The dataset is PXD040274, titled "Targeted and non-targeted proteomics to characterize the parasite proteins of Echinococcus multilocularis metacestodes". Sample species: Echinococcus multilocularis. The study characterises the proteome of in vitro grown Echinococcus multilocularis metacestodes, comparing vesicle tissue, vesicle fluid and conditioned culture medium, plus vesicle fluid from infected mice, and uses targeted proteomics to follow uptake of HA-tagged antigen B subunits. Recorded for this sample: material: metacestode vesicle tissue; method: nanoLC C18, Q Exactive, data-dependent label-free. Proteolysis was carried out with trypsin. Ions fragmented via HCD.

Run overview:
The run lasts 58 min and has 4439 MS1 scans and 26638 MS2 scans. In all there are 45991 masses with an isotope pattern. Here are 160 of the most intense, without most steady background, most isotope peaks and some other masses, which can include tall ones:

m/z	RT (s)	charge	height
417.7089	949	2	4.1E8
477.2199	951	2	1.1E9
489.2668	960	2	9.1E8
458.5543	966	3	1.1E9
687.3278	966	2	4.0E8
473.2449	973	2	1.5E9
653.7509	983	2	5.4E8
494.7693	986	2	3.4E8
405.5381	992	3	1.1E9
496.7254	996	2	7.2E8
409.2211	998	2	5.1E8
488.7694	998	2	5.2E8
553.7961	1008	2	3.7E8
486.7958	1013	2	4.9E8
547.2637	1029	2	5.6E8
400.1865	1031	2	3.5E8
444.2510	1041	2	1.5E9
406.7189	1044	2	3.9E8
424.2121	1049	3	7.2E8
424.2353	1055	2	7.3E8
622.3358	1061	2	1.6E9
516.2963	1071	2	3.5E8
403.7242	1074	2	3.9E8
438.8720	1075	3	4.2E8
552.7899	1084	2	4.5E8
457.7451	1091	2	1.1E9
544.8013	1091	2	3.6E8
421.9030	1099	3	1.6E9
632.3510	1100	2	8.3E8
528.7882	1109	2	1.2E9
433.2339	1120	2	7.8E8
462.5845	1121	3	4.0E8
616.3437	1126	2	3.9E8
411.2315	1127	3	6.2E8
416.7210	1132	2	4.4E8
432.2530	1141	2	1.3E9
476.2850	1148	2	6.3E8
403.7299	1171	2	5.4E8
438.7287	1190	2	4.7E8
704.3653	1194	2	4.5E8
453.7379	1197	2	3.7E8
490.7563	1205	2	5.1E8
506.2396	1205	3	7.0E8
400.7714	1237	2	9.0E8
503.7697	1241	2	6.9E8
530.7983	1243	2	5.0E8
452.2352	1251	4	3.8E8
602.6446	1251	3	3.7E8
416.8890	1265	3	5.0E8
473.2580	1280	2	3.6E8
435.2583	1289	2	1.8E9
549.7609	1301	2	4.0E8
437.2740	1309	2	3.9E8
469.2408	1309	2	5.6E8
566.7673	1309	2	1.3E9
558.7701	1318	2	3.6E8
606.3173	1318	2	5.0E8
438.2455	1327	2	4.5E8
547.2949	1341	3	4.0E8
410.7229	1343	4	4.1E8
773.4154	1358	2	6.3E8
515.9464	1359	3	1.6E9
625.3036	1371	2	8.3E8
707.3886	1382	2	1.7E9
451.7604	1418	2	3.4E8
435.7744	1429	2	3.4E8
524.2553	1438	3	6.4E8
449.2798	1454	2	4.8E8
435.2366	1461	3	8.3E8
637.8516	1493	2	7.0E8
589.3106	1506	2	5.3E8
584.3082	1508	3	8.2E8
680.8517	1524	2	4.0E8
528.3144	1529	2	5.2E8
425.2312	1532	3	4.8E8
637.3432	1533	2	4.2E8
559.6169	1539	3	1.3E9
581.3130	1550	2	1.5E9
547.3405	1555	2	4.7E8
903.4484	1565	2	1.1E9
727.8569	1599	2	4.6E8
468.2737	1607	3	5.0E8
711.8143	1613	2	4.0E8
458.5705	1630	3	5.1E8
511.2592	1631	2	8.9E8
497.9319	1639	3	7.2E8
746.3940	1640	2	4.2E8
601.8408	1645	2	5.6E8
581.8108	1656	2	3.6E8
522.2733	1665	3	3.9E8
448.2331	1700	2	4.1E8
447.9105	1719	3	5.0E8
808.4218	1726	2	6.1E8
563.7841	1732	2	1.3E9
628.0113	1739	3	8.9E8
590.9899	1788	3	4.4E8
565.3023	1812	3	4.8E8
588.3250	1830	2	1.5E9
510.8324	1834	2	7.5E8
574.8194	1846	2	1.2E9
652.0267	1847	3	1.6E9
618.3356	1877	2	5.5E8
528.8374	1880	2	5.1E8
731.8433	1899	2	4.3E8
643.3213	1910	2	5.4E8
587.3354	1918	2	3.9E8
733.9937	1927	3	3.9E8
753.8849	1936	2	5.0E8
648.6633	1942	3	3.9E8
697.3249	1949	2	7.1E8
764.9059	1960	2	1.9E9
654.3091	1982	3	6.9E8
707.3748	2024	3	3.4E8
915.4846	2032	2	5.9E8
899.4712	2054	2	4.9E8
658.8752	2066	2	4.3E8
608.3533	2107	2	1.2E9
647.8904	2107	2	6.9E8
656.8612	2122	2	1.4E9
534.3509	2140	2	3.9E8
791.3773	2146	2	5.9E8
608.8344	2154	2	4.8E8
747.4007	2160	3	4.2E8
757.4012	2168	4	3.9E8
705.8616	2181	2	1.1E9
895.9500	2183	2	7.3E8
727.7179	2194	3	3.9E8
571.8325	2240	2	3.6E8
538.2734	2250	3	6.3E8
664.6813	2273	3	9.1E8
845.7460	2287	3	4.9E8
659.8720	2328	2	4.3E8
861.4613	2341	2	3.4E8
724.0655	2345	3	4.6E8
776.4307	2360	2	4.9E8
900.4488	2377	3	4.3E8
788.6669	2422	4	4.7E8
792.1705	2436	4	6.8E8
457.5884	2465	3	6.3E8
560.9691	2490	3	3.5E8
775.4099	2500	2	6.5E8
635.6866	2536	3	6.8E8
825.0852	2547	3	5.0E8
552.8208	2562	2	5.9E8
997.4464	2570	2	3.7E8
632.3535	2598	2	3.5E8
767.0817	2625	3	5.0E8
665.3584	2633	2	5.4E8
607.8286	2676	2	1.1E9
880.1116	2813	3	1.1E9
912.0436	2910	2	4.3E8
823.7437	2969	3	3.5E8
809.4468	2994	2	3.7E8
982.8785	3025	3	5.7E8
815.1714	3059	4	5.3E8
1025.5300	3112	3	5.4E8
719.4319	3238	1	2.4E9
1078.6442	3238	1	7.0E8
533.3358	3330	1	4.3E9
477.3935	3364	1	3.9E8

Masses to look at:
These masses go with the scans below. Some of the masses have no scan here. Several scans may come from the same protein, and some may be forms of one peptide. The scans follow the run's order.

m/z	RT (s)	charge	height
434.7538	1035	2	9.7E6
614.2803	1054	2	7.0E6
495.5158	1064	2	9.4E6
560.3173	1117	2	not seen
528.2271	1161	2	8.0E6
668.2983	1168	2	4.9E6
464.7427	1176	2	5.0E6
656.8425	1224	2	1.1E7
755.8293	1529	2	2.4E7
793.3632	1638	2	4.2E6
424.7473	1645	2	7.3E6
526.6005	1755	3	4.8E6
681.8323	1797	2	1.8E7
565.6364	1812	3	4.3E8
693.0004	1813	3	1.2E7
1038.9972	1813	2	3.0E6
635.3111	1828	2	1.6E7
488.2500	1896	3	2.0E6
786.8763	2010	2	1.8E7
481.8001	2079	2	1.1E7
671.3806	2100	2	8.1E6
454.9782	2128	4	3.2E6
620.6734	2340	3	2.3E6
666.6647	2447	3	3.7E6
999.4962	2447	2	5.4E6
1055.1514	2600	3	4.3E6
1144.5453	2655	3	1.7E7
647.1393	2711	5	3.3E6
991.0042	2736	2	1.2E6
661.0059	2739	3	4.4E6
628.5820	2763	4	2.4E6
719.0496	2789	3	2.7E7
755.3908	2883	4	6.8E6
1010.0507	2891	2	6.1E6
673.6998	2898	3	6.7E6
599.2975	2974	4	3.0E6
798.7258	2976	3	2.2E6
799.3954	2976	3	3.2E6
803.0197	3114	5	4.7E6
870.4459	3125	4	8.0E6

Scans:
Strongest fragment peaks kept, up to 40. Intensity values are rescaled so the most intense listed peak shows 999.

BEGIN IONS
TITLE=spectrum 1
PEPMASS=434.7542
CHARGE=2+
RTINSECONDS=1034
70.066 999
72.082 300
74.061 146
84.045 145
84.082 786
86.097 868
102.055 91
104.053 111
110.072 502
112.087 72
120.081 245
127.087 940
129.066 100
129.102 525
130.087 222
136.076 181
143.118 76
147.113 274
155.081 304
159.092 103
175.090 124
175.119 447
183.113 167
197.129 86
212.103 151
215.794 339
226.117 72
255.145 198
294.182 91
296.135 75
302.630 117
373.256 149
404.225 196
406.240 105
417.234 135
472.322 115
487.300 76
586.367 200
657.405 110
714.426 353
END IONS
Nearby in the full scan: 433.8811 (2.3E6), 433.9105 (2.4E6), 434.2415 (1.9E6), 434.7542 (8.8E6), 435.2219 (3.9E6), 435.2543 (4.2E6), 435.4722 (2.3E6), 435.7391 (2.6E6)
Peaks accounted for: y1 (175.119); y3 (373.256); y4 (472.322); y5 (586.367); y6 (657.405); y7 (714.426); y8++ (406.240); b2 (155.081); b3 (212.103); a2 (127.087); int(GA) (129.066); int(PGA) (226.117); P immonium (70.066); V immonium (72.082); R-NH3 immonium (112.087)
Ranked matches:
* GPGANVVVR 99%

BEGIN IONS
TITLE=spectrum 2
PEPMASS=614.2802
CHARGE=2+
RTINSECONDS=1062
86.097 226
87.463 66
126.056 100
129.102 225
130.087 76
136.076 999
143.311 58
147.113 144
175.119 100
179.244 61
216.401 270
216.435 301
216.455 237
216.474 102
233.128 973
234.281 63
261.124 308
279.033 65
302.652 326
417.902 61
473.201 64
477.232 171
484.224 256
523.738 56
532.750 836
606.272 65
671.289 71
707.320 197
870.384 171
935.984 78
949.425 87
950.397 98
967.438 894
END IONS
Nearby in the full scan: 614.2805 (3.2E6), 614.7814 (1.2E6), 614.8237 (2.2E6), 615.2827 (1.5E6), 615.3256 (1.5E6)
Peaks accounted for: y1 (147.113); y4 (477.232); y5 (606.272); y6 (707.320); y7 (870.384); y8 (967.438); y8++ (484.224); y9++ (532.750); b2 (261.124); y1-H2O (129.102); y1-NH3 (130.087); y8-H2O (949.425); y9-H2O++ (523.738); a2 (233.128); Y immonium (136.076)
Ranked matches:
* YPPYTESNEK 99%

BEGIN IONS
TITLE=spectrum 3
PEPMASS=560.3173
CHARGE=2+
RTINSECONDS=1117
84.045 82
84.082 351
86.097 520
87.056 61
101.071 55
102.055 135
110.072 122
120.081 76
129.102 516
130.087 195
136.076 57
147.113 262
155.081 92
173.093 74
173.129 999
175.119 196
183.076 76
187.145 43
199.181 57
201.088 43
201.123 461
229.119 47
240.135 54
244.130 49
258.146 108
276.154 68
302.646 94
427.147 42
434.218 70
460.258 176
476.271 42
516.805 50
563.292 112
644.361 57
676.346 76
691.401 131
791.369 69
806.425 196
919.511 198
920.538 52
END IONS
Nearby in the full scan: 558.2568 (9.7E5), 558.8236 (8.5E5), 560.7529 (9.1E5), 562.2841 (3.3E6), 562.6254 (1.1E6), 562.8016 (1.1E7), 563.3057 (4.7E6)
Peaks accounted for: y1 (147.113); y2 (276.154); y4 (476.271); y6 (691.401); y7 (806.425); y8 (919.511); y8++ (460.258); y9++ (516.805); b2 (201.123); b6 (644.361); y1-H2O (129.102); y1-NH3 (130.087); y2-H2O (258.146); a2 (173.129); int(LD) (229.119); int(DK) (244.130); E-H2O immonium (84.045); K-NH3 immonium (84.082); L/I immonium (86.097); E immonium (102.055)
Ranked matches:
* SLLDKSTVEK 99%

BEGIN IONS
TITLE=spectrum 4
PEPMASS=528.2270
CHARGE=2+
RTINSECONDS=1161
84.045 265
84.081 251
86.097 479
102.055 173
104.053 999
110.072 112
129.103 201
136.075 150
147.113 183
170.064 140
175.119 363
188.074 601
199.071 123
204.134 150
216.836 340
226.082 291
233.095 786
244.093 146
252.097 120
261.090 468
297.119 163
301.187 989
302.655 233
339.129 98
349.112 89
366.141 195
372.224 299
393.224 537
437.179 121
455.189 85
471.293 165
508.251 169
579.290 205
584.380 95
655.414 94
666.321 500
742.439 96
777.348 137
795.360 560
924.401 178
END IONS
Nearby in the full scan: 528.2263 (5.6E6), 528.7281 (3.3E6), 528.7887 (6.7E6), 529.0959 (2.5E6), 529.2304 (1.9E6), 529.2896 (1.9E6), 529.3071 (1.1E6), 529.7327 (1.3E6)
Peaks accounted for: y1 (175.119); y3 (393.224); y4 (508.251); y5 (579.290); y6 (666.321); y7 (795.360); y8 (924.401); b2 (261.090); y7-H2O (777.348); a2 (233.095); E-H2O immonium (84.045); E immonium (102.055); M immonium (104.053)
Ranked matches:
* MEESADFAR 99%
Probably mixed in: ENASAIVAPGK (2+), giving y1 (147.113); y2 (204.134); b2 (244.093); y3 (301.187); y4 (372.224); y5 (471.293); y6 (584.380); y7 (655.414)

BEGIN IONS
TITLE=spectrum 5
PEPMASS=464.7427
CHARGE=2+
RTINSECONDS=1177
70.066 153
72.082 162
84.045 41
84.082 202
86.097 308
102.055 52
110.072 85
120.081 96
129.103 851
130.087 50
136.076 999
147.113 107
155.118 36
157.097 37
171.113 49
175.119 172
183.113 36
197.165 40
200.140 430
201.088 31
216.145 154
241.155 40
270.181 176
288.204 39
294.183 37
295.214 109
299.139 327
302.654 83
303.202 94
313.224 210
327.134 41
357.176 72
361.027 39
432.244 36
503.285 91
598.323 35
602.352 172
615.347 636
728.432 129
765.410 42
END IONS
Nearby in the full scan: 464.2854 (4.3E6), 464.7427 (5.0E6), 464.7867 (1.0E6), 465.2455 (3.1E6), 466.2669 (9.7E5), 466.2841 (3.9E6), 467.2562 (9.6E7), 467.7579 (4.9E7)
Peaks accounted for: y1 (147.113); y3 (303.202); y4 (432.244); y5 (503.285); y6 (602.352); y7 (765.410); b2 (327.134); y1-H2O (129.103); y1-NH3 (130.087); a2 (299.139); int(VAEG) (357.176); V immonium (72.082); E-H2O immonium (84.045); K-NH3 immonium (84.082); E immonium (102.055); Y immonium (136.076)
Ranked matches:
* YYVAEGVK 99%

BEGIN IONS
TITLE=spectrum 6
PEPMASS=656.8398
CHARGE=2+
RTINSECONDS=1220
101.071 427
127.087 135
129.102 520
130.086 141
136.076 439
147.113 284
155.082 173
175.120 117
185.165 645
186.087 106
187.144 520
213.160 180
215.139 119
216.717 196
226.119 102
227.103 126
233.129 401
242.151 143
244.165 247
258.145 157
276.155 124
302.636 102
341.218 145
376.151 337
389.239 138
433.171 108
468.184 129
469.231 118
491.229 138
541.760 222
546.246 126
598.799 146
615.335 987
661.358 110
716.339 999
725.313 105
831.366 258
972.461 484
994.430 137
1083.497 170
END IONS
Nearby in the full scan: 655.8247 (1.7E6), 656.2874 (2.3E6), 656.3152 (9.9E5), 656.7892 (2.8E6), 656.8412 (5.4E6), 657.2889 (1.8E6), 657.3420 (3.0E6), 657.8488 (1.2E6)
Peaks accounted for: y1 (147.113); y2 (276.155); y3 (389.239); y5 (615.335); y9 (972.461); b2 (213.160); b3 (341.218); y1-H2O (129.102); y1-NH3 (130.086); y2-H2O (258.145); y10-NH3 (1083.497); y10-H2O++ (541.760); y11-NH3++ (598.799); a2 (185.165); int(PELE) (469.231); Q immonium (101.071)
Ranked matches:
* VLQGANDPELEK 99%
Probably mixed in: YGPYDPQSC(+57.02)PK (2+), giving y2 (244.165); y4 (491.229); y6 (716.339); y7 (831.366); y8 (994.430)

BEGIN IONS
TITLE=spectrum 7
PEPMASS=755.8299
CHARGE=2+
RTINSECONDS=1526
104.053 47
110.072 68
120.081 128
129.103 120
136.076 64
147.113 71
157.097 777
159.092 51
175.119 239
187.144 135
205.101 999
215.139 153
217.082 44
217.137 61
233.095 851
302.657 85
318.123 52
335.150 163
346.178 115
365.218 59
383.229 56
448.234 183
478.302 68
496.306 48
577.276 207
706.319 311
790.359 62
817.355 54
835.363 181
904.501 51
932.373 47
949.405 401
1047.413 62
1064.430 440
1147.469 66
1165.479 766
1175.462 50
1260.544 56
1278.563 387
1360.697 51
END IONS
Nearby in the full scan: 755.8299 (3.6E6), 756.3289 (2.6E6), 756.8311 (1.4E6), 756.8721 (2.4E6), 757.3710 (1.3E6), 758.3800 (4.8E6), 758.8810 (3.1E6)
Peaks accounted for: y1 (175.119); y2 (335.150); y3 (448.234); y4 (577.276); y5 (706.319); y6 (835.363); y7 (949.405); y8 (1064.430); y9 (1165.479); y10 (1278.563); b2 (233.095); b3 (346.178); y2-NH3 (318.123); y6-H2O (817.355); y7-NH3 (932.373); y8-NH3 (1047.413); y9-H2O (1147.469); y10-H2O (1260.544); a2 (205.101); int(LT-CO) (187.144); int(LT) (215.139); int(TD) (217.082); M immonium (104.053)
Ranked matches:
* TMLTDNEEELC(+57.02)R 99%

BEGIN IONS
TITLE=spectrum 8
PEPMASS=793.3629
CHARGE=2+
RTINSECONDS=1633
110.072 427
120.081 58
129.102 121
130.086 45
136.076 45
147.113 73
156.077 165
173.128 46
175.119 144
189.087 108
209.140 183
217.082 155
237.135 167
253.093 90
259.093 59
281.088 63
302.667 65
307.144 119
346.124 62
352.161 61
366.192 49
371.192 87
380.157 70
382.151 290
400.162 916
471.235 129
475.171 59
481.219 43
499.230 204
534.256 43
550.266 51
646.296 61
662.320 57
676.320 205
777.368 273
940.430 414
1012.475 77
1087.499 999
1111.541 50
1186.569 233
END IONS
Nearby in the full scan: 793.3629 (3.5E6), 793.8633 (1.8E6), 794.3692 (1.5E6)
Peaks accounted for: y1 (175.119); y7 (676.320); y8 (777.368); y9 (940.430); y10 (1087.499); y11 (1186.569); y12++ (662.320); b3 (400.162); b4 (499.230); b5 (646.296); b3-H2O (382.151); b4-H2O (481.219); a4 (471.235); int(HV-CO) (209.140); int(HV) (237.135); int(DH) (253.093); int(DHV) (352.161); H immonium (110.072); F immonium (120.081); Y immonium (136.076)
Ranked matches:
* FDHVFYTGGMNAAR 99%

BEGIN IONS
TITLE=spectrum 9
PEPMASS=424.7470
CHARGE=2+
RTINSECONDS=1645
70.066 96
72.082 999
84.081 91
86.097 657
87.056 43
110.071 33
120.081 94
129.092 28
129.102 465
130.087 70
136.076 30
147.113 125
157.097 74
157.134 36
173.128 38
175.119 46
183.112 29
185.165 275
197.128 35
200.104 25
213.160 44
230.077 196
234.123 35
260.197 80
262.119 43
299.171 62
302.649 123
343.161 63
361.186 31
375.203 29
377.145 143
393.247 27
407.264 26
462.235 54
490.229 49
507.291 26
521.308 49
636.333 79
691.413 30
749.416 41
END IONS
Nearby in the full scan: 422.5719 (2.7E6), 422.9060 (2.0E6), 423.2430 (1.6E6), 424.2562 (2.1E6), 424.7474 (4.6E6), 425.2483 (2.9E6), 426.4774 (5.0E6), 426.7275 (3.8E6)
Peaks accounted for: y1 (147.113); y2 (260.197); y3 (407.264); y4 (521.308); y5 (636.333); y6 (749.416); b2 (213.160); y1-H2O (129.102); y1-NH3 (130.087); a2 (185.165); int(DN) (230.077); int(NF-CO) (234.123); int(NF) (262.119); int(LDN) (343.161); int(NFI) (375.203); int(DNF) (377.145); int(LDNF) (490.229); V immonium (72.082); K-NH3 immonium (84.081); L/I immonium (86.097); N immonium (87.056); F immonium (120.081)
Ranked matches:
* VLDNFIK 99%

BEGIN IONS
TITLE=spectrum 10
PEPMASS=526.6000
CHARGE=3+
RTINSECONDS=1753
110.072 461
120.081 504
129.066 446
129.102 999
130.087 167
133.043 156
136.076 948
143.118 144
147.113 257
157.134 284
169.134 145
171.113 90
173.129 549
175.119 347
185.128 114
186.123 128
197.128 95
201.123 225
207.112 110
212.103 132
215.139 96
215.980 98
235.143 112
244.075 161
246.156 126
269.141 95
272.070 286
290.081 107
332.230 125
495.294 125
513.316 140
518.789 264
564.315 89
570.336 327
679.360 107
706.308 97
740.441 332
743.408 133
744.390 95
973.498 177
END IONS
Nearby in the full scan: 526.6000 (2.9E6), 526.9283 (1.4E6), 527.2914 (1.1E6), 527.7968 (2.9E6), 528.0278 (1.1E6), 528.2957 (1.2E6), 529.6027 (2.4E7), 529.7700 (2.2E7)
Peaks accounted for: y1 (147.113); y3 (332.230); y4 (495.294); y6 (743.408); y8 (973.498); b2 (290.081); y1-H2O (129.102); y1-NH3 (130.087); b2-H2O (272.070); F immonium (120.081); C(cam) immonium (133.043); Y immonium (136.076)
Ranked matches:
* EC(+57.02)ISITETFYGKK with an M+2 precursor 99%

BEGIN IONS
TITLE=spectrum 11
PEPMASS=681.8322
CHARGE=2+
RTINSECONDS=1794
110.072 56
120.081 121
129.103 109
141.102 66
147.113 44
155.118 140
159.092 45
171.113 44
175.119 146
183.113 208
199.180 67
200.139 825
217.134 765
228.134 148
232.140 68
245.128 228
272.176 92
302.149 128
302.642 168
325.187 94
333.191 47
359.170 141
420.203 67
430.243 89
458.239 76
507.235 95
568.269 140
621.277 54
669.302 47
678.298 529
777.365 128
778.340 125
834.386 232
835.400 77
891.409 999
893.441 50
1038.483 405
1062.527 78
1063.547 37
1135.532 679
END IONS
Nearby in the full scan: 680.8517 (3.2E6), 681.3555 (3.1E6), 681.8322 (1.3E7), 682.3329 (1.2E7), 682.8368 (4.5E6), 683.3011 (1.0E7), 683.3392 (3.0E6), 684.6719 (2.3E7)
Peaks accounted for: y1 (175.119); y2 (232.140); y4 (420.203); y5 (507.235); y6 (621.277); y7 (678.298); y8 (777.365); y9 (834.386); y10 (891.409); y11 (1038.483); y12 (1135.532); y12++ (568.269); b2 (228.134); b3 (325.187); a2 (200.139); int(PF-CO) (217.134); int(PF) (245.128); int(PFG) (302.149); int(PFGG) (359.170); int(PFGGV) (458.239); F immonium (120.081)
Ranked matches:
* NLPFGGVGNSGMGR 99%

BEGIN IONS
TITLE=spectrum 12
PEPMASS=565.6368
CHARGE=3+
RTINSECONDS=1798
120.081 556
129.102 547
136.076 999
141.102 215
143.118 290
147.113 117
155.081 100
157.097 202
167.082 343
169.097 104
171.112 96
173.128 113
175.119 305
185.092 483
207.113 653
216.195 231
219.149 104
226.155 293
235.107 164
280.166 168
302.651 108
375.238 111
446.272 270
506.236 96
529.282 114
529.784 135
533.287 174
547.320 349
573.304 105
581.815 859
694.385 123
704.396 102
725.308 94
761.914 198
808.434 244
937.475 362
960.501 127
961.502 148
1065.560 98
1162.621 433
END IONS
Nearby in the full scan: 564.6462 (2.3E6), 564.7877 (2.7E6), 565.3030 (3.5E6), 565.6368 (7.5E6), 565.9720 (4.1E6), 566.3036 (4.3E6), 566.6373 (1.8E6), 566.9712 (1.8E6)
Peaks accounted for: no assignments
Ranked matches: no peptide assigned
Some peaks fit a peptide that may have been co-isolated: YAPSIPKENFTALSR (3+), giving y1 (175.119); b2 (235.107); y3 (375.238); y4 (446.272); y5 (547.320); y6 (694.385); y7 (808.434); y8 (937.475); y10 (1162.621)

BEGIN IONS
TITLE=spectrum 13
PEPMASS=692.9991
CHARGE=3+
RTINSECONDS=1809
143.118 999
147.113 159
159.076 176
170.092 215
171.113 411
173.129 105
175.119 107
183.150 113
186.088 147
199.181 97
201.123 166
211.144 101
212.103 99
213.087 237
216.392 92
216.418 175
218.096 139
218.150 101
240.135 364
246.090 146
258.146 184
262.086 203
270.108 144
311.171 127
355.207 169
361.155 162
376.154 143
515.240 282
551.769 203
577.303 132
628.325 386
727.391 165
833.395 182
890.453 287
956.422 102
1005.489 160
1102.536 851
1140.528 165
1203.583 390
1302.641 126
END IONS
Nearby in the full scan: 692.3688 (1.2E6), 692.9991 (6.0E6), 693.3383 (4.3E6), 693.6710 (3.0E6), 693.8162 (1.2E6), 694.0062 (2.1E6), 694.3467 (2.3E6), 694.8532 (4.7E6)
Peaks accounted for: y1 (147.113); y2 (218.150); y3 (355.207); y4 (515.240); y5 (628.325); y6 (727.391); y7 (890.453); y8 (1005.489); y9 (1102.536); y9++ (551.769); y10 (1203.583); y11 (1302.641); b2 (171.113); b3 (258.146); y2-NH3 (201.123); b3-H2O (240.135); b4-H2O (311.171); a2 (143.118); int(SA) (159.076); int(GQ) (186.088); int(PD) (213.087); int(TC(+57.02)) (262.086); int(TC(+57.02)V) (361.155); int(PDY) (376.154)
Ranked matches:
* GLSAGQTC(+57.02)VTPDYVLC(+57.02)HAK 99%

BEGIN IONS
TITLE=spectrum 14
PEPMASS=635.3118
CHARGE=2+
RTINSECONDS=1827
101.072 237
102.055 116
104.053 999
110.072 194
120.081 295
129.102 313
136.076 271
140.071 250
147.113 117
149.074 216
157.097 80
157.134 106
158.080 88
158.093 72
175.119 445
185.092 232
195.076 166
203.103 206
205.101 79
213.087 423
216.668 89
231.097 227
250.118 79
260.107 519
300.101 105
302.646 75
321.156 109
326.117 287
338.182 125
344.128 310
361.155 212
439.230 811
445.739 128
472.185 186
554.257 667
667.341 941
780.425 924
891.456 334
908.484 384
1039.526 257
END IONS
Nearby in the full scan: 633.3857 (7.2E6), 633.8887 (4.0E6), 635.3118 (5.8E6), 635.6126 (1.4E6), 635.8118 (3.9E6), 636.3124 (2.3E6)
Peaks accounted for: y1 (175.119); y2 (338.182); y3 (439.230); y4 (554.257); y5 (667.341); y6 (780.425); y7 (908.484); y8 (1039.526); b2 (231.097); y1-NH3 (158.093); y2-NH3 (321.156); y7-NH3 (891.456); y7-H2O++ (445.739); b2-H2O (213.087); b3-H2O (344.128); b4-H2O (472.185); a1 (102.055); a2 (203.103); int(MQ) (260.107); int(TMQ) (361.155); Q immonium (101.072); M immonium (104.053); Y immonium (136.076)
Ranked matches:
* ETMQLLDTYR 99%

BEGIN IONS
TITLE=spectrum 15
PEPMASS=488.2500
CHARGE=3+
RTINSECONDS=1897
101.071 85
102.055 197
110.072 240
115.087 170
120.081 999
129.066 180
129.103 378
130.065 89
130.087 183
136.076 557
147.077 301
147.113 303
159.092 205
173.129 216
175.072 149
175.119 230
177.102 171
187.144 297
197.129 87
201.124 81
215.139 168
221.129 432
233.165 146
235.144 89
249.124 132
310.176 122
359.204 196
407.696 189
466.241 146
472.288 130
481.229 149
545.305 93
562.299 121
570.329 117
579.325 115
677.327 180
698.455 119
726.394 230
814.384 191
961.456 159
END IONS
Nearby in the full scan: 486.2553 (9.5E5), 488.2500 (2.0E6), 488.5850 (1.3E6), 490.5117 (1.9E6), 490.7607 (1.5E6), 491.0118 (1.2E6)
Peaks accounted for: y1 (147.113); y5 (562.299); y6 (677.327); y7 (814.384); y7++ (407.696); y8 (961.456); y8++ (481.229); b2 (175.072); y1-H2O (129.103); y1-NH3 (130.087); a2 (147.077); int(AG-CO) (101.071); int(AG) (129.066); int(SL-CO) (173.129); int(LT-CO) (187.144); int(LT-H2O) (197.129); int(SL) (201.124); int(LT) (215.139); H immonium (110.072); F immonium (120.081); W immonium (159.092)
Ranked matches:
* SSLTLFHDTAGWK 99%

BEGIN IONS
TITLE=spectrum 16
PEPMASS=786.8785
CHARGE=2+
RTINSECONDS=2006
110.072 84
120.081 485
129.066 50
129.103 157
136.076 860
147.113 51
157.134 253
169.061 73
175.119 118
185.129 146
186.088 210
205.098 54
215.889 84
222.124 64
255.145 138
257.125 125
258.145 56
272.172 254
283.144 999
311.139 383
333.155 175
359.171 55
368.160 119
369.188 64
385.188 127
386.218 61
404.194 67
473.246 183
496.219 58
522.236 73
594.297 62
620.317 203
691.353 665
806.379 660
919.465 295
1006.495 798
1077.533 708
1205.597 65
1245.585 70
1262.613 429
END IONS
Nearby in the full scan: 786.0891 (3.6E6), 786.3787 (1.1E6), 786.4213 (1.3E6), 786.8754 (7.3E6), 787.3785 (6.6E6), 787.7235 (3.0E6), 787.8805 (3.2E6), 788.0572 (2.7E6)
Peaks accounted for: y1 (175.119); y2 (272.172); y3 (386.218); y4 (473.246); y5 (620.317); y6 (691.353); y7 (806.379); y8 (919.465); y9 (1006.495); y10 (1077.533); y11 (1205.597); y12 (1262.613); b2 (311.139); b3 (368.160); b4 (496.219); y2-NH3 (255.145); y3-NH3 (369.188); y11-H2O++ (594.297); y12-NH3 (1245.585); a2 (283.144); int(GQ) (186.088); int(FG) (205.098); int(GQA) (257.125); int(FGQ) (333.155); int(FGQA) (404.194); F immonium (120.081); Y immonium (136.076)
Ranked matches:
* YFGQASIDAFSNPR 99%

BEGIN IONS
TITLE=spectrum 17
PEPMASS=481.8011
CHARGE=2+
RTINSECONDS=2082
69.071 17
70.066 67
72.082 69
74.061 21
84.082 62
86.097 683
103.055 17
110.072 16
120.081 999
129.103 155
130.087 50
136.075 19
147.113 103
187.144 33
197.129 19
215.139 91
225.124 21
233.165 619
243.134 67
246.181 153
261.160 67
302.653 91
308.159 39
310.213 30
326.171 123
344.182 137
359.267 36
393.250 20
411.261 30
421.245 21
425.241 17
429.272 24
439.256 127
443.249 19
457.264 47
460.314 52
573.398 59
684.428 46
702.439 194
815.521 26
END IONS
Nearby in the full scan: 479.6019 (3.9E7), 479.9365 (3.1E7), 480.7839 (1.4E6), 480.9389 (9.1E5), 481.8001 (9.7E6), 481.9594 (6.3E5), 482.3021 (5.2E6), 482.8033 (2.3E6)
Peaks accounted for: y1 (147.113); y2 (246.181); y3 (359.267); y4 (460.314); y5 (573.398); y6 (702.439); y7 (815.521); b2 (261.160); y1-H2O (129.103); y1-NH3 (130.087); y6-H2O (684.428); a2 (233.165); int(LT-CO) (187.144); int(LT-H2O) (197.129); int(LT) (215.139); int(IE-H2O) (225.124); int(IE) (243.134); int(ELT-H2O) (326.171); int(ELT) (344.182); int(IELT) (457.264); V immonium (72.082); T immonium (74.061); K-NH3 immonium (84.082); L/I immonium (86.097); F immonium (120.081)
Ranked matches:
* FIELTIVK 99%

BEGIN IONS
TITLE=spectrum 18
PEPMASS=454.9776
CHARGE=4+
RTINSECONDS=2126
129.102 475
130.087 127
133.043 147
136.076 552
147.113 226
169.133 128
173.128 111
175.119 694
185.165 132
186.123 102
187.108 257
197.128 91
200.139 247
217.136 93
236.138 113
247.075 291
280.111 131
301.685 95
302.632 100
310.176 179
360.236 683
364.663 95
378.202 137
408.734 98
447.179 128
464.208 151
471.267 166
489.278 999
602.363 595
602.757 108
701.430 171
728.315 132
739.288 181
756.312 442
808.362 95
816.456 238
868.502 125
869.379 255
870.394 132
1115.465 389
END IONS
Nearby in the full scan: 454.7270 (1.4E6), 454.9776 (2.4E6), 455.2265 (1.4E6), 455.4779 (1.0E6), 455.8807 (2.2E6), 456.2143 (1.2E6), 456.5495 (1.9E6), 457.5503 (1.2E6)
Peaks accounted for: no assignments
Ranked matches: unidentified

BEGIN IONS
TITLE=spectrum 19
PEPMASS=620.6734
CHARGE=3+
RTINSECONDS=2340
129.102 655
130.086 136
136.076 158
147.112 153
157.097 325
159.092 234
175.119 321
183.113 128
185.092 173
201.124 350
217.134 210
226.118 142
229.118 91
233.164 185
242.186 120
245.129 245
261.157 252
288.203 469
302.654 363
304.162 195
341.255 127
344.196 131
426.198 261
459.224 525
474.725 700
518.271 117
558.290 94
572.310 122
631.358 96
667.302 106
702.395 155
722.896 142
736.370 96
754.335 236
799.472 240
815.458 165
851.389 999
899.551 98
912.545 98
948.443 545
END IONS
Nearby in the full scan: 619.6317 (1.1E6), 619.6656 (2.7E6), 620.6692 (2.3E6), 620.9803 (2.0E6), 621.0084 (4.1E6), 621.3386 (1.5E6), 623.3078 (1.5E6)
Peaks accounted for: y1 (175.119); y2 (304.162); y5 (667.302); y6 (754.335); y7 (851.389); y7++ (426.198); y8 (948.443); y8++ (474.725); b2 (242.186); b3 (341.255); b7 (799.472); b8 (912.545); int(VPF) (344.196); int(PFVD) (459.224); int(PFVDI) (572.310)
Ranked matches:
* LKVPFVDIPPSSFEER 90%

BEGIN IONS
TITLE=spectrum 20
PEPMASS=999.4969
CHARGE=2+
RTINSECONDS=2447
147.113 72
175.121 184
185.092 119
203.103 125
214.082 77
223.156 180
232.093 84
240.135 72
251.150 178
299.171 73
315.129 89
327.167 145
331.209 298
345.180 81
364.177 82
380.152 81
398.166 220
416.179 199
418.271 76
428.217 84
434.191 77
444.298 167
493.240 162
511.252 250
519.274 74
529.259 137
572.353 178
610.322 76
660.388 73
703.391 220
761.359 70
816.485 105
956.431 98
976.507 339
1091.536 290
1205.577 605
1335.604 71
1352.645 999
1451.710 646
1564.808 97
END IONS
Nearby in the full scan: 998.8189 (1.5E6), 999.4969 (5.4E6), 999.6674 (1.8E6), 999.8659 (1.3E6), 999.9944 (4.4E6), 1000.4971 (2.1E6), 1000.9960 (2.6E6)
Peaks accounted for: y1 (175.121); y3 (331.209); y4 (444.298); y5 (572.353); y6 (703.391); y7 (816.485); y8 (976.507); y9 (1091.536); y10 (1205.577); y11 (1352.645); y12 (1451.710); y13 (1564.808); b2 (203.103); b5 (434.191); y11-NH3 (1335.604); b2-H2O (185.092); b5-H2O (416.179); b6-H2O (529.259); int(SGS-H2O) (214.082); int(SGS) (232.093); int(QLG) (299.171); int(SGSI) (345.180)
Ranked matches:
* TTSGSIVFNDC(+57.02)IMQLGVR 99%

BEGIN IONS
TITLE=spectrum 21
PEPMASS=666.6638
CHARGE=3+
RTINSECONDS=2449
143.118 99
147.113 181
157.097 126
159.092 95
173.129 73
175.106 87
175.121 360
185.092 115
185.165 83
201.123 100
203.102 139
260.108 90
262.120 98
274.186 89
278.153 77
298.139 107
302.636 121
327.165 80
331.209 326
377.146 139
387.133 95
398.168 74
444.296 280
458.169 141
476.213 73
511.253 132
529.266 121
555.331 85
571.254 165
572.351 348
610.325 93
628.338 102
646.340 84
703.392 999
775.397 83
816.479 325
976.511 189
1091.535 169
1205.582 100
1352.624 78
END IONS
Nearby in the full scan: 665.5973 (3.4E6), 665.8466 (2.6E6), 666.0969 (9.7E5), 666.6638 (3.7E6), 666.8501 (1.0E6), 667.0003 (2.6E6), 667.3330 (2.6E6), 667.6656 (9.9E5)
The same neutral mass as scan 20, in a different charge state and at about the same time. Recurring here: scan 20's y4, y5, y6, y7, y8, y9, y10 and y11.
Peaks accounted for: y1 (175.121); y2 (274.186); y3 (331.209); y4 (444.296); y5 (572.351); y6 (703.392); y7 (816.479); y8 (976.511); y9 (1091.535); y10 (1205.582); y11 (1352.624); b2 (203.102); b7 (646.340); y5-NH3 (555.331); b2-H2O (185.092); b6-H2O (529.266); b7-H2O (628.338); b8-H2O (775.397); a2 (175.106); int(GV) (157.097); int(SI-CO) (173.129); int(SI) (201.123); int(MQ) (260.108); int(FN) (262.120); int(FND) (377.146); int(VFND) (476.213)
Ranked matches:
* TTSGSIVFNDC(+57.02)IMQLGVR 99%

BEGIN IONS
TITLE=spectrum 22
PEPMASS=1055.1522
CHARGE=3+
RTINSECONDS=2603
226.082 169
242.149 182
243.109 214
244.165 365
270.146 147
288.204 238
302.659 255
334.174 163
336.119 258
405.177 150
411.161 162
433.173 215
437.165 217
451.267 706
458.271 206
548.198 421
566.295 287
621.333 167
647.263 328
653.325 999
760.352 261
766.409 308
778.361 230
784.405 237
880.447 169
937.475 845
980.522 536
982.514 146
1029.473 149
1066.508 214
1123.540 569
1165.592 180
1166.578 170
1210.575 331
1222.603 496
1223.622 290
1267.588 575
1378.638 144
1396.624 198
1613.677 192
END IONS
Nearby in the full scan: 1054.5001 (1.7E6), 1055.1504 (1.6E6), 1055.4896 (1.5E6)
Peaks accounted for: y2 (288.204); y3 (451.267); y4 (566.295); y5 (653.325); y6 (766.409); y7 (880.447); y8 (937.475); y9 (1066.508); y10 (1123.540); y11 (1210.575); y12 (1267.588); y13 (1396.624); y15 (1613.677); b7 (778.361); y13-H2O (1378.638); b4-H2O (433.173); b5-H2O (548.198); b6-H2O (647.263); b7-H2O (760.352); int(IQ) (242.149); int(QN) (243.109); int(GYD) (336.119); int(TGYD) (437.165)
Ranked matches:
* ETGYDVLSTVIQNQGC(+57.02)EGSGEGNISDYIR with an M+2 precursor 95%

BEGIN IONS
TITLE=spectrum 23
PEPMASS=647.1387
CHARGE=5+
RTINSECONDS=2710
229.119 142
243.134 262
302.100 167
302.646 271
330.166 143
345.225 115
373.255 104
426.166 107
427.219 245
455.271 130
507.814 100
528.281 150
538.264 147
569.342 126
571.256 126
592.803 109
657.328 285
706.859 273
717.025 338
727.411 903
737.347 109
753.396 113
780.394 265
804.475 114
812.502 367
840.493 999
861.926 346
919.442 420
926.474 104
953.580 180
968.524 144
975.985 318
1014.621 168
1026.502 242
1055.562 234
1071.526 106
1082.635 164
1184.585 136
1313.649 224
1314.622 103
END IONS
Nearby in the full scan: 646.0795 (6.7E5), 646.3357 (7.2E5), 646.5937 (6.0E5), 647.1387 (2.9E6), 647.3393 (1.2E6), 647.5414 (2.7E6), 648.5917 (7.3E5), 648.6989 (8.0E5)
Peaks accounted for: y3 (373.255); y6 (753.396); y8 (968.524); y9 (1055.562); y9++ (528.281); y10 (1184.585); y10++ (592.803); y11 (1313.649); y11++ (657.328); y12++ (706.859); y13++ (780.394); y14++ (861.926); y15++ (919.442); y16++ (975.985); y17++ (1026.502); y18+++ (717.025); b5 (569.342); b7 (727.411); b8 (840.493); b9 (953.580); b10 (1082.635); a8 (812.502); int(LD) (229.119); int(EI) (243.134); int(TLD) (330.166); int(DYF) (426.166); int(PTLD) (427.219); int(PTLDYF) (737.347)
Ranked matches:
* GREILTGILEPTLDYFVEESKSENHVVR with an M+1 precursor 99%

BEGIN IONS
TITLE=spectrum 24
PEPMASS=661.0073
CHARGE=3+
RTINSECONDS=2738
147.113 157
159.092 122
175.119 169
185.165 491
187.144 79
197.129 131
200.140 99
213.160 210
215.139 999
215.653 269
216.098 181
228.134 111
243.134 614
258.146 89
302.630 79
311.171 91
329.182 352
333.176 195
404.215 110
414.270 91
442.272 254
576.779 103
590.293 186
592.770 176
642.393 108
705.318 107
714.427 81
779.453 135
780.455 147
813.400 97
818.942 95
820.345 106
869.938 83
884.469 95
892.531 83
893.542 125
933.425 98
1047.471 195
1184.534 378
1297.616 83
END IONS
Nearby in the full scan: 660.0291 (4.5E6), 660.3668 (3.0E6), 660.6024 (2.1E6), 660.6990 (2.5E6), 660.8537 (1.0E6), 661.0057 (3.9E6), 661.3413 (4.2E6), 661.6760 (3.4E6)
Peaks accounted for: y1 (147.113); y3 (333.176); y4 (404.215); y5 (590.293); y6 (705.318); y7 (820.345); y8 (933.425); y9 (1047.471); y10 (1184.534); y10++ (592.770); y11 (1297.616); y14++ (813.400); y15++ (869.938); b2 (243.134); y2-H2O (258.146); b7-NH3 (780.455); a2 (215.139); int(NL-CO) (200.140); int(TN) (216.098); int(NL) (228.134); int(ITN-H2O) (311.171); int(ITN) (329.182); W immonium (159.092)
Ranked matches:
* LEITNLIHNLDDWAGEK 99%

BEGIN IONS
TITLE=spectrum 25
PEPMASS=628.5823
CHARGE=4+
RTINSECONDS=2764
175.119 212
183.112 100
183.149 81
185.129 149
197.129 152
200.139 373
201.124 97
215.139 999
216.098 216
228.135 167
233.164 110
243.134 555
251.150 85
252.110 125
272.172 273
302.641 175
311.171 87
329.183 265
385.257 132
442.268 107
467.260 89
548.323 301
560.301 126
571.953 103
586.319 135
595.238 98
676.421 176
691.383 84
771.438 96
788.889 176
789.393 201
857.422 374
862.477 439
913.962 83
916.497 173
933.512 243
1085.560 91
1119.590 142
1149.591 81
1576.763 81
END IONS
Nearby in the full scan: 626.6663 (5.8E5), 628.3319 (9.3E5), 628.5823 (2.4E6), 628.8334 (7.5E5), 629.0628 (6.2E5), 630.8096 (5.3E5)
Peaks accounted for: y1 (175.119); y2 (272.172); y3 (385.257); y4 (548.323); y5 (676.421); y7 (862.477); y8 (933.512); y8++ (467.260); y9 (1119.590); y9++ (560.301); y13 (1576.763); y13++ (788.889); y14++ (857.422); y14+++ (571.953); y15++ (913.962); b2 (243.134); b13++ (789.393); y8-NH3 (916.497); a2 (215.139); int(NL-CO) (200.139); int(TN) (216.098); int(NL) (228.135); int(IH) (251.150); int(HN) (252.110); int(ITN-H2O) (311.171); int(ITN) (329.183); int(ITNL) (442.268)
Ranked matches:
* LEITNLIHNLDDWAGEKYIPR with an M+1 precursor 98%

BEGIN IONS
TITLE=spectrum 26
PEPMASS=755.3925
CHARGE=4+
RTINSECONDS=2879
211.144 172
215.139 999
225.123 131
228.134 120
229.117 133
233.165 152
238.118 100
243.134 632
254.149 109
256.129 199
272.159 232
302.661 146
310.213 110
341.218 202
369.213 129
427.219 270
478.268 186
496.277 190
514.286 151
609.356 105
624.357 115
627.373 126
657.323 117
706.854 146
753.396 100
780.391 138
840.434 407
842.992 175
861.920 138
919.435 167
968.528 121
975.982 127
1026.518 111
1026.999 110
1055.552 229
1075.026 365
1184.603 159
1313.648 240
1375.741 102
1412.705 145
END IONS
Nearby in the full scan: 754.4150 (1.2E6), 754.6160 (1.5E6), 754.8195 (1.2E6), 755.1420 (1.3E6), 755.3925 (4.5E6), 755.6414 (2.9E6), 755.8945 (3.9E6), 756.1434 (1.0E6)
Peaks accounted for: y5 (624.357); y6 (753.396); y7 (840.434); y8 (968.528); y9 (1055.552); y10 (1184.603); y11 (1313.648); y11++ (657.323); y12 (1412.705); y12++ (706.854); y13++ (780.391); y14++ (861.920); y15++ (919.435); y16++ (975.982); y17++ (1026.518); y18++ (1075.026); b2 (243.134); b5 (514.286); b6 (627.373); b2-H2O (225.123); b5-H2O (496.277); b6-H2O (609.356); a2 (215.139); int(LD) (229.117); int(LTG-H2O) (254.149); int(LTG) (272.159); int(PTLD) (427.219)
Ranked matches:
* EILTGILEPTLDYFVEESKSENHVVR with an M+1 precursor 99%

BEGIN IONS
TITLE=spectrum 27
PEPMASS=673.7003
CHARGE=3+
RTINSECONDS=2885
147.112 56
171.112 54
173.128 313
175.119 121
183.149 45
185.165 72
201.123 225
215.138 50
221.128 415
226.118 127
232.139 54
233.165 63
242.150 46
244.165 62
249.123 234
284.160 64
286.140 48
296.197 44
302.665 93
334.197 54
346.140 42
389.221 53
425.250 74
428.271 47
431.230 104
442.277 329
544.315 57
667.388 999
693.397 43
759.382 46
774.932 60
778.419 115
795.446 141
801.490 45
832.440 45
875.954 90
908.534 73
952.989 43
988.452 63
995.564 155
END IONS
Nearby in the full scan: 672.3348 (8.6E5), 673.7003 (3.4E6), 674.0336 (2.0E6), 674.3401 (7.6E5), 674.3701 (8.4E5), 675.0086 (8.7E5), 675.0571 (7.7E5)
Peaks accounted for: y1 (175.119); y2 (232.139); y4 (442.277); y6 (667.388); y6++ (334.197); y7 (795.446); y8 (908.534); y9 (995.564); b2 (249.123); y4-NH3 (425.250); y7-NH3 (778.419); b4-H2O (431.230); b5-H2O (544.315); a2 (221.128); int(LG) (171.112); int(LS-CO) (173.128); int(LS) (201.123); int(QP) (226.118); int(IQ) (242.150)
Ranked matches:
* TFLSLFDTVSIQPQPLGR 90%

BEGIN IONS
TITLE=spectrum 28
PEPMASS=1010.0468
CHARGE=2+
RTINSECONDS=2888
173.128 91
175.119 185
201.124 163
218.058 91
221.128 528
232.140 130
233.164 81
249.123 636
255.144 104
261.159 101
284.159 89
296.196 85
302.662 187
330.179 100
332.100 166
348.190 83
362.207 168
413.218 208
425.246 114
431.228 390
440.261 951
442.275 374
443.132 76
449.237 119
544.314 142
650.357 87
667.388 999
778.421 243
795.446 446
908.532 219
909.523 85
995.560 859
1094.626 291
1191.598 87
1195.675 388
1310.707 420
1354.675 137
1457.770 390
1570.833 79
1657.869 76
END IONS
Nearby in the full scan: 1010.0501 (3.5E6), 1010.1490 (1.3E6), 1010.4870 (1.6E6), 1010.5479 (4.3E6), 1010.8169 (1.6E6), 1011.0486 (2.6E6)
The same neutral mass as scan 27, at another charge and at about the same time. The peaks in common include that scan's b2, y1, y2, y4, y6, y7, y8 and y9.
Peaks accounted for: y1 (175.119); y2 (232.140); y4 (442.275); y6 (667.388); y7 (795.446); y8 (908.532); y9 (995.560); y10 (1094.626); y11 (1195.675); y12 (1310.707); y13 (1457.770); y15 (1657.869); b2 (249.123); b3 (362.207); b4 (449.237); y4-NH3 (425.246); y6-NH3 (650.357); y7-NH3 (778.421); b4-H2O (431.228); b5-H2O (544.314); a2 (221.128); int(LS-CO) (173.128); int(LS) (201.124); int(FL-CO) (233.164); int(FL) (261.159); int(FLS-H2O) (330.179); int(FLS) (348.190)
Ranked matches:
* TFLSLFDTVSIQPQPLGR 99%

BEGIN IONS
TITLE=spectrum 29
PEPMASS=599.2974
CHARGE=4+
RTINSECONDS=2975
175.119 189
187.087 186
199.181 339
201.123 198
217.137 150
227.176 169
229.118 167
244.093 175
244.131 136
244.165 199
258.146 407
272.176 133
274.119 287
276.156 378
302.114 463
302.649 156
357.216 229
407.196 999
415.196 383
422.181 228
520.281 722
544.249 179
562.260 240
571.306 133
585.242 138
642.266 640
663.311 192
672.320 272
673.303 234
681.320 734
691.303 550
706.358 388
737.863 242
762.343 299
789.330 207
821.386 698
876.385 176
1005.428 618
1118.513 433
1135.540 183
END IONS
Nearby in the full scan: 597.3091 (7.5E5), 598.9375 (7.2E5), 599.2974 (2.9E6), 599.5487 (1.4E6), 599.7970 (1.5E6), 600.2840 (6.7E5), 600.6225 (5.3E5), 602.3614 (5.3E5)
Peaks accounted for: y2 (276.156); y3 (407.196); y4 (520.281); y5 (706.358); y6 (821.386); b3 (415.196); b4 (562.260); b5 (691.303); b6 (762.343); b7 (876.385); b8 (1005.428); b9 (1118.513); b11++ (681.320); b12++ (737.863); y2-H2O (258.146); b4-H2O (544.249); b11-H2O++ (672.320); a5 (663.311); int(DL-CO) (201.123); int(DL) (229.118); int(NE) (244.093); int(KD) (244.131); int(DW-CO) (274.119); int(DW) (302.114); int(IKD) (357.216)
Ranked matches:
* EREFEANEIKDLVDWIMEK 99%

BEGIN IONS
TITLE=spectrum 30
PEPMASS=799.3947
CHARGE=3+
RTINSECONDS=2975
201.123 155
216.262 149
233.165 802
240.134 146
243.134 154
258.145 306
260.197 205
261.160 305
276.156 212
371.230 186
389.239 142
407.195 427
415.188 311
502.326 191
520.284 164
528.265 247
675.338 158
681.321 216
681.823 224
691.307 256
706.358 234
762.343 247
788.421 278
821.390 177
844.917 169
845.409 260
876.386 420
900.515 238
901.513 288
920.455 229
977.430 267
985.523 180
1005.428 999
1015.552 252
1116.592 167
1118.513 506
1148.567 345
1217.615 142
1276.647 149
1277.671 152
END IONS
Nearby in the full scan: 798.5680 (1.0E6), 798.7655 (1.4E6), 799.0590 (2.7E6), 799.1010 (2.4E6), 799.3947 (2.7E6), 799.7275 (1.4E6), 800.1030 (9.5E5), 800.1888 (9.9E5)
Peaks accounted for: y2 (276.156); y3 (407.195); y4 (520.284); y5 (706.358); y6 (821.390); y7 (920.455); y9 (1148.567); b5 (691.307); b6 (762.343); b7 (876.386); b8 (1005.428); b9 (1118.513); b11++ (681.321); b14++ (844.917); y2-H2O (258.145); a8 (977.430); int(EI) (243.134); int(EIK) (371.230); b11++ 13C (681.823)
Ranked matches:
* EREFEANEIKDLVDWIMEK with an M+2 precursor 98%

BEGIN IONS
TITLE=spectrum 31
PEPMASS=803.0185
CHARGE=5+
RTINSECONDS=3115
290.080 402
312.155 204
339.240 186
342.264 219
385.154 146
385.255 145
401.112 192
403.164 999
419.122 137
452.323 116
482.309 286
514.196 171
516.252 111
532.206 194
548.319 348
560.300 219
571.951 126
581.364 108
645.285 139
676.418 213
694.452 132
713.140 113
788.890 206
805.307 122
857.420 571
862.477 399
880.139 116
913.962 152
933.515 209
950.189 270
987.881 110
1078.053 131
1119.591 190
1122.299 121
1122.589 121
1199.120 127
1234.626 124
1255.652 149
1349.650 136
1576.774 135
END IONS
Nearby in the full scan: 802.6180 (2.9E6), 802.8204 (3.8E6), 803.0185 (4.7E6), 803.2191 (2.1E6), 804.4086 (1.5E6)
Peaks accounted for: y3 (385.255); y4 (548.319); y5 (676.418); y7 (862.477); y8 (933.515); y9 (1119.591); y9++ (560.300); y10 (1234.626); y11 (1349.650); y13 (1576.774); y13++ (788.890); y14++ (857.420); y14+++ (571.951); y15++ (913.962); y18++ (1078.053); y20++ (1199.120); y21++ (1255.652); y22+++ (880.139); y24+++ (950.189); y25+++ (987.881); b3 (403.164); b4 (516.252); b5 (645.285); b3-H2O (385.154); int(EC(+57.02)) (290.080); int(PLK) (339.240); int(EC(+57.02)E-H2O) (401.112); int(EC(+57.02)E) (419.122); int(LPLK) (452.323); int(EC(+57.02)LE) (532.206); int(PLKLE) (581.364); int(PLKLEI) (694.452)
Ranked matches:
* LEC(+57.02)LEC(+57.02)EILPLKLEITNLIHNLDDWAGEKYIPR with an M+3 precursor 99%

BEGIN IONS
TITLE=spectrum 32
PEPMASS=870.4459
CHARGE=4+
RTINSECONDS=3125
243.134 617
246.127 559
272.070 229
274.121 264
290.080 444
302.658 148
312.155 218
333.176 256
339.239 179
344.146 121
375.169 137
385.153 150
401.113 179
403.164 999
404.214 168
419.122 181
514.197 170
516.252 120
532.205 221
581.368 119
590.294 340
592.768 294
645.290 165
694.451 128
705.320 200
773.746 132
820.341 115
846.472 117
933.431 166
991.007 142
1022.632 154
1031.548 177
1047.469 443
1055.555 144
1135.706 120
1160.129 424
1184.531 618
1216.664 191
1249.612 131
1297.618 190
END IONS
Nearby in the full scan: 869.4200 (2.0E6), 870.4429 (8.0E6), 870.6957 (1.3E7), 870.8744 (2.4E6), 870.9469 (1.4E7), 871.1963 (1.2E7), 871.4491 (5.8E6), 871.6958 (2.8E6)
Against scan 24, the neutral mass is about 1497.75 Da heavier. Recurring here: scan 24's y4, y5, y6, y7, y8, y10, y10++ and y11.
Peaks accounted for: y3 (333.176); y4 (404.214); y5 (590.294); y6 (705.320); y7 (820.341); y8 (933.431); y10 (1184.531); y10++ (592.768); y11 (1297.618); y17++ (991.007); y20++ (1160.129); y20+++ (773.746); b2 (243.134); b3 (403.164); b4 (516.252); b5 (645.290); b20++ (1216.664); b3-H2O (385.153); a3 (375.169); int(C(+57.02)L-CO) (246.127); int(EC(+57.02)-H2O) (272.070); int(C(+57.02)L) (274.121); int(EC(+57.02)) (290.080); int(PLK) (339.239); int(EC(+57.02)E-H2O) (401.113); int(EC(+57.02)E) (419.122); int(EC(+57.02)LE) (532.205); int(PLKLE) (581.368); int(PLKLEI) (694.451)
Ranked matches:
* LEC(+57.02)LEC(+57.02)EILPLKLEITNLIHNLDDWAGEK 99%
Probably mixed in: DDLFSMNASVVADLSR (2+), giving b3 (344.146); y8 (846.472); y10 (1031.548); y12 (1249.612)

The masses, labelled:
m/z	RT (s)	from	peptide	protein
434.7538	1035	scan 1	GPGANVVVR	Armadillo type fold (A0A087W110)
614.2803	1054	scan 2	YPPYTESNEK	Aldehyde dehydrogenase (A0A068Y8L2)
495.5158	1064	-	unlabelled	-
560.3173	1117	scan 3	SLLDKSTVEK	Aldehyde dehydrogenase (A0A068Y8L2)
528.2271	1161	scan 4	MEESADFAR	Aldehyde dehydrogenase (A0A068Y8L2)
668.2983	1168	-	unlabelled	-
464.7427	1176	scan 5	YYVAEGVK	Armadillo type fold (A0A087W110)
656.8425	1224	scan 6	VLQGANDPELEK	Armadillo type fold (A0A087W110)
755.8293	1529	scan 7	TMLTDNEEELC(+57.02)R	Aldehyde dehydrogenase (A0A068Y8L2)
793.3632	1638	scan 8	FDHVFYTGGMNAAR	Aldehyde dehydrogenase (A0A068Y8L2)
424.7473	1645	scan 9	VLDNFIK	Aldehyde dehydrogenase (A0A068Y8L2)
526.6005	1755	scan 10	EC(+57.02)ISITETFYGKK with an M+2 precursor	Aldehyde dehydrogenase (A0A068Y8L2)
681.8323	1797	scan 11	NLPFGGVGNSGMGR	Aldehyde dehydrogenase (A0A068Y8L2)
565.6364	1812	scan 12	unlabelled	-
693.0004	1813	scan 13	GLSAGQTC(+57.02)VTPDYVLC(+57.02)HAK	Aldehyde dehydrogenase (A0A068Y8L2)
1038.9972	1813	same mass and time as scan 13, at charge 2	GLSAGQTC(+57.02)VTPDYVLC(+57.02)HAK	Aldehyde dehydrogenase (A0A068Y8L2)
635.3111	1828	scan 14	ETMQLLDTYR	Aldehyde dehydrogenase (A0A068Y8L2)
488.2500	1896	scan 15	SSLTLFHDTAGWK	Armadillo type fold (A0A087W110)
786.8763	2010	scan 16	YFGQASIDAFSNPR	Aldehyde dehydrogenase (A0A068Y8L2)
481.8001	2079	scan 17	FIELTIVK	Aldehyde dehydrogenase (A0A068Y8L2)
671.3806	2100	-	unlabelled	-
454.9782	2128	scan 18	unlabelled	-
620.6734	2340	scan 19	LKVPFVDIPPSSFEER	Aldehyde dehydrogenase (A0A068Y8L2)
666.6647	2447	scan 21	TTSGSIVFNDC(+57.02)IMQLGVR	Aldehyde dehydrogenase (A0A068Y8L2)
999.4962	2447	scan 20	TTSGSIVFNDC(+57.02)IMQLGVR	Aldehyde dehydrogenase (A0A068Y8L2)
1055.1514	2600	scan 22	ETGYDVLSTVIQNQGC(+57.02)EGSGEGNISDYIR with an M+2 precursor	Armadillo type fold (A0A087W110)
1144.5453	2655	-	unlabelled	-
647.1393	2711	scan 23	GREILTGILEPTLDYFVEESKSENHVVR with an M+1 precursor	Armadillo type fold (A0A087W110)
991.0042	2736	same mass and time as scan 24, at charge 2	LEITNLIHNLDDWAGEK	Aldehyde dehydrogenase (A0A068Y8L2)
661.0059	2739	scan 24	LEITNLIHNLDDWAGEK	Aldehyde dehydrogenase (A0A068Y8L2)
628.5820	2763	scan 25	LEITNLIHNLDDWAGEKYIPR with an M+1 precursor	Aldehyde dehydrogenase (A0A068Y8L2)
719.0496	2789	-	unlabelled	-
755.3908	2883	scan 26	EILTGILEPTLDYFVEESKSENHVVR with an M+1 precursor	Armadillo type fold (A0A087W110)
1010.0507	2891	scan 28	TFLSLFDTVSIQPQPLGR	Aldehyde dehydrogenase (A0A068Y8L2)
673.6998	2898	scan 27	TFLSLFDTVSIQPQPLGR	Aldehyde dehydrogenase (A0A068Y8L2)
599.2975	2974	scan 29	EREFEANEIKDLVDWIMEK	Armadillo type fold (A0A087W110)
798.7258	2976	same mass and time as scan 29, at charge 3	EREFEANEIKDLVDWIMEK	Armadillo type fold (A0A087W110)
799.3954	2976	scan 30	EREFEANEIKDLVDWIMEK with an M+2 precursor	Armadillo type fold (A0A087W110)
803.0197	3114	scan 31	LEC(+57.02)LEC(+57.02)EILPLKLEITNLIHNLDDWAGEKYIPR with an M+3 precursor	Aldehyde dehydrogenase (A0A068Y8L2)
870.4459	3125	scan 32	LEC(+57.02)LEC(+57.02)EILPLKLEITNLIHNLDDWAGEK	Aldehyde dehydrogenase (A0A068Y8L2)

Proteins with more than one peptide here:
- Scans 1, 5, 6, 15, 22, 23, 26, 29 and 30: 8 peptides of Armadillo type fold (EmuJ_000222600, A0A087W110). These scans cover residues 32-50, 169-181, 227-255, 309-316, 331-358, 453-464 and 493-501 of its 678 residues.
- Scans 2, 3, 4, 7, 8, 9, 10, 11, 13, 14, 16, 17, 19, 20, 21, 24, 25, 27, 28, 31 and 32: 19 peptides of Aldehyde dehydrogenase (A0A068Y8L2). These scans cover residues 7-22, 31-42, 53-103, 168-191, 234-281, 314-321, 380-435 and 442-451 of its 467 residues.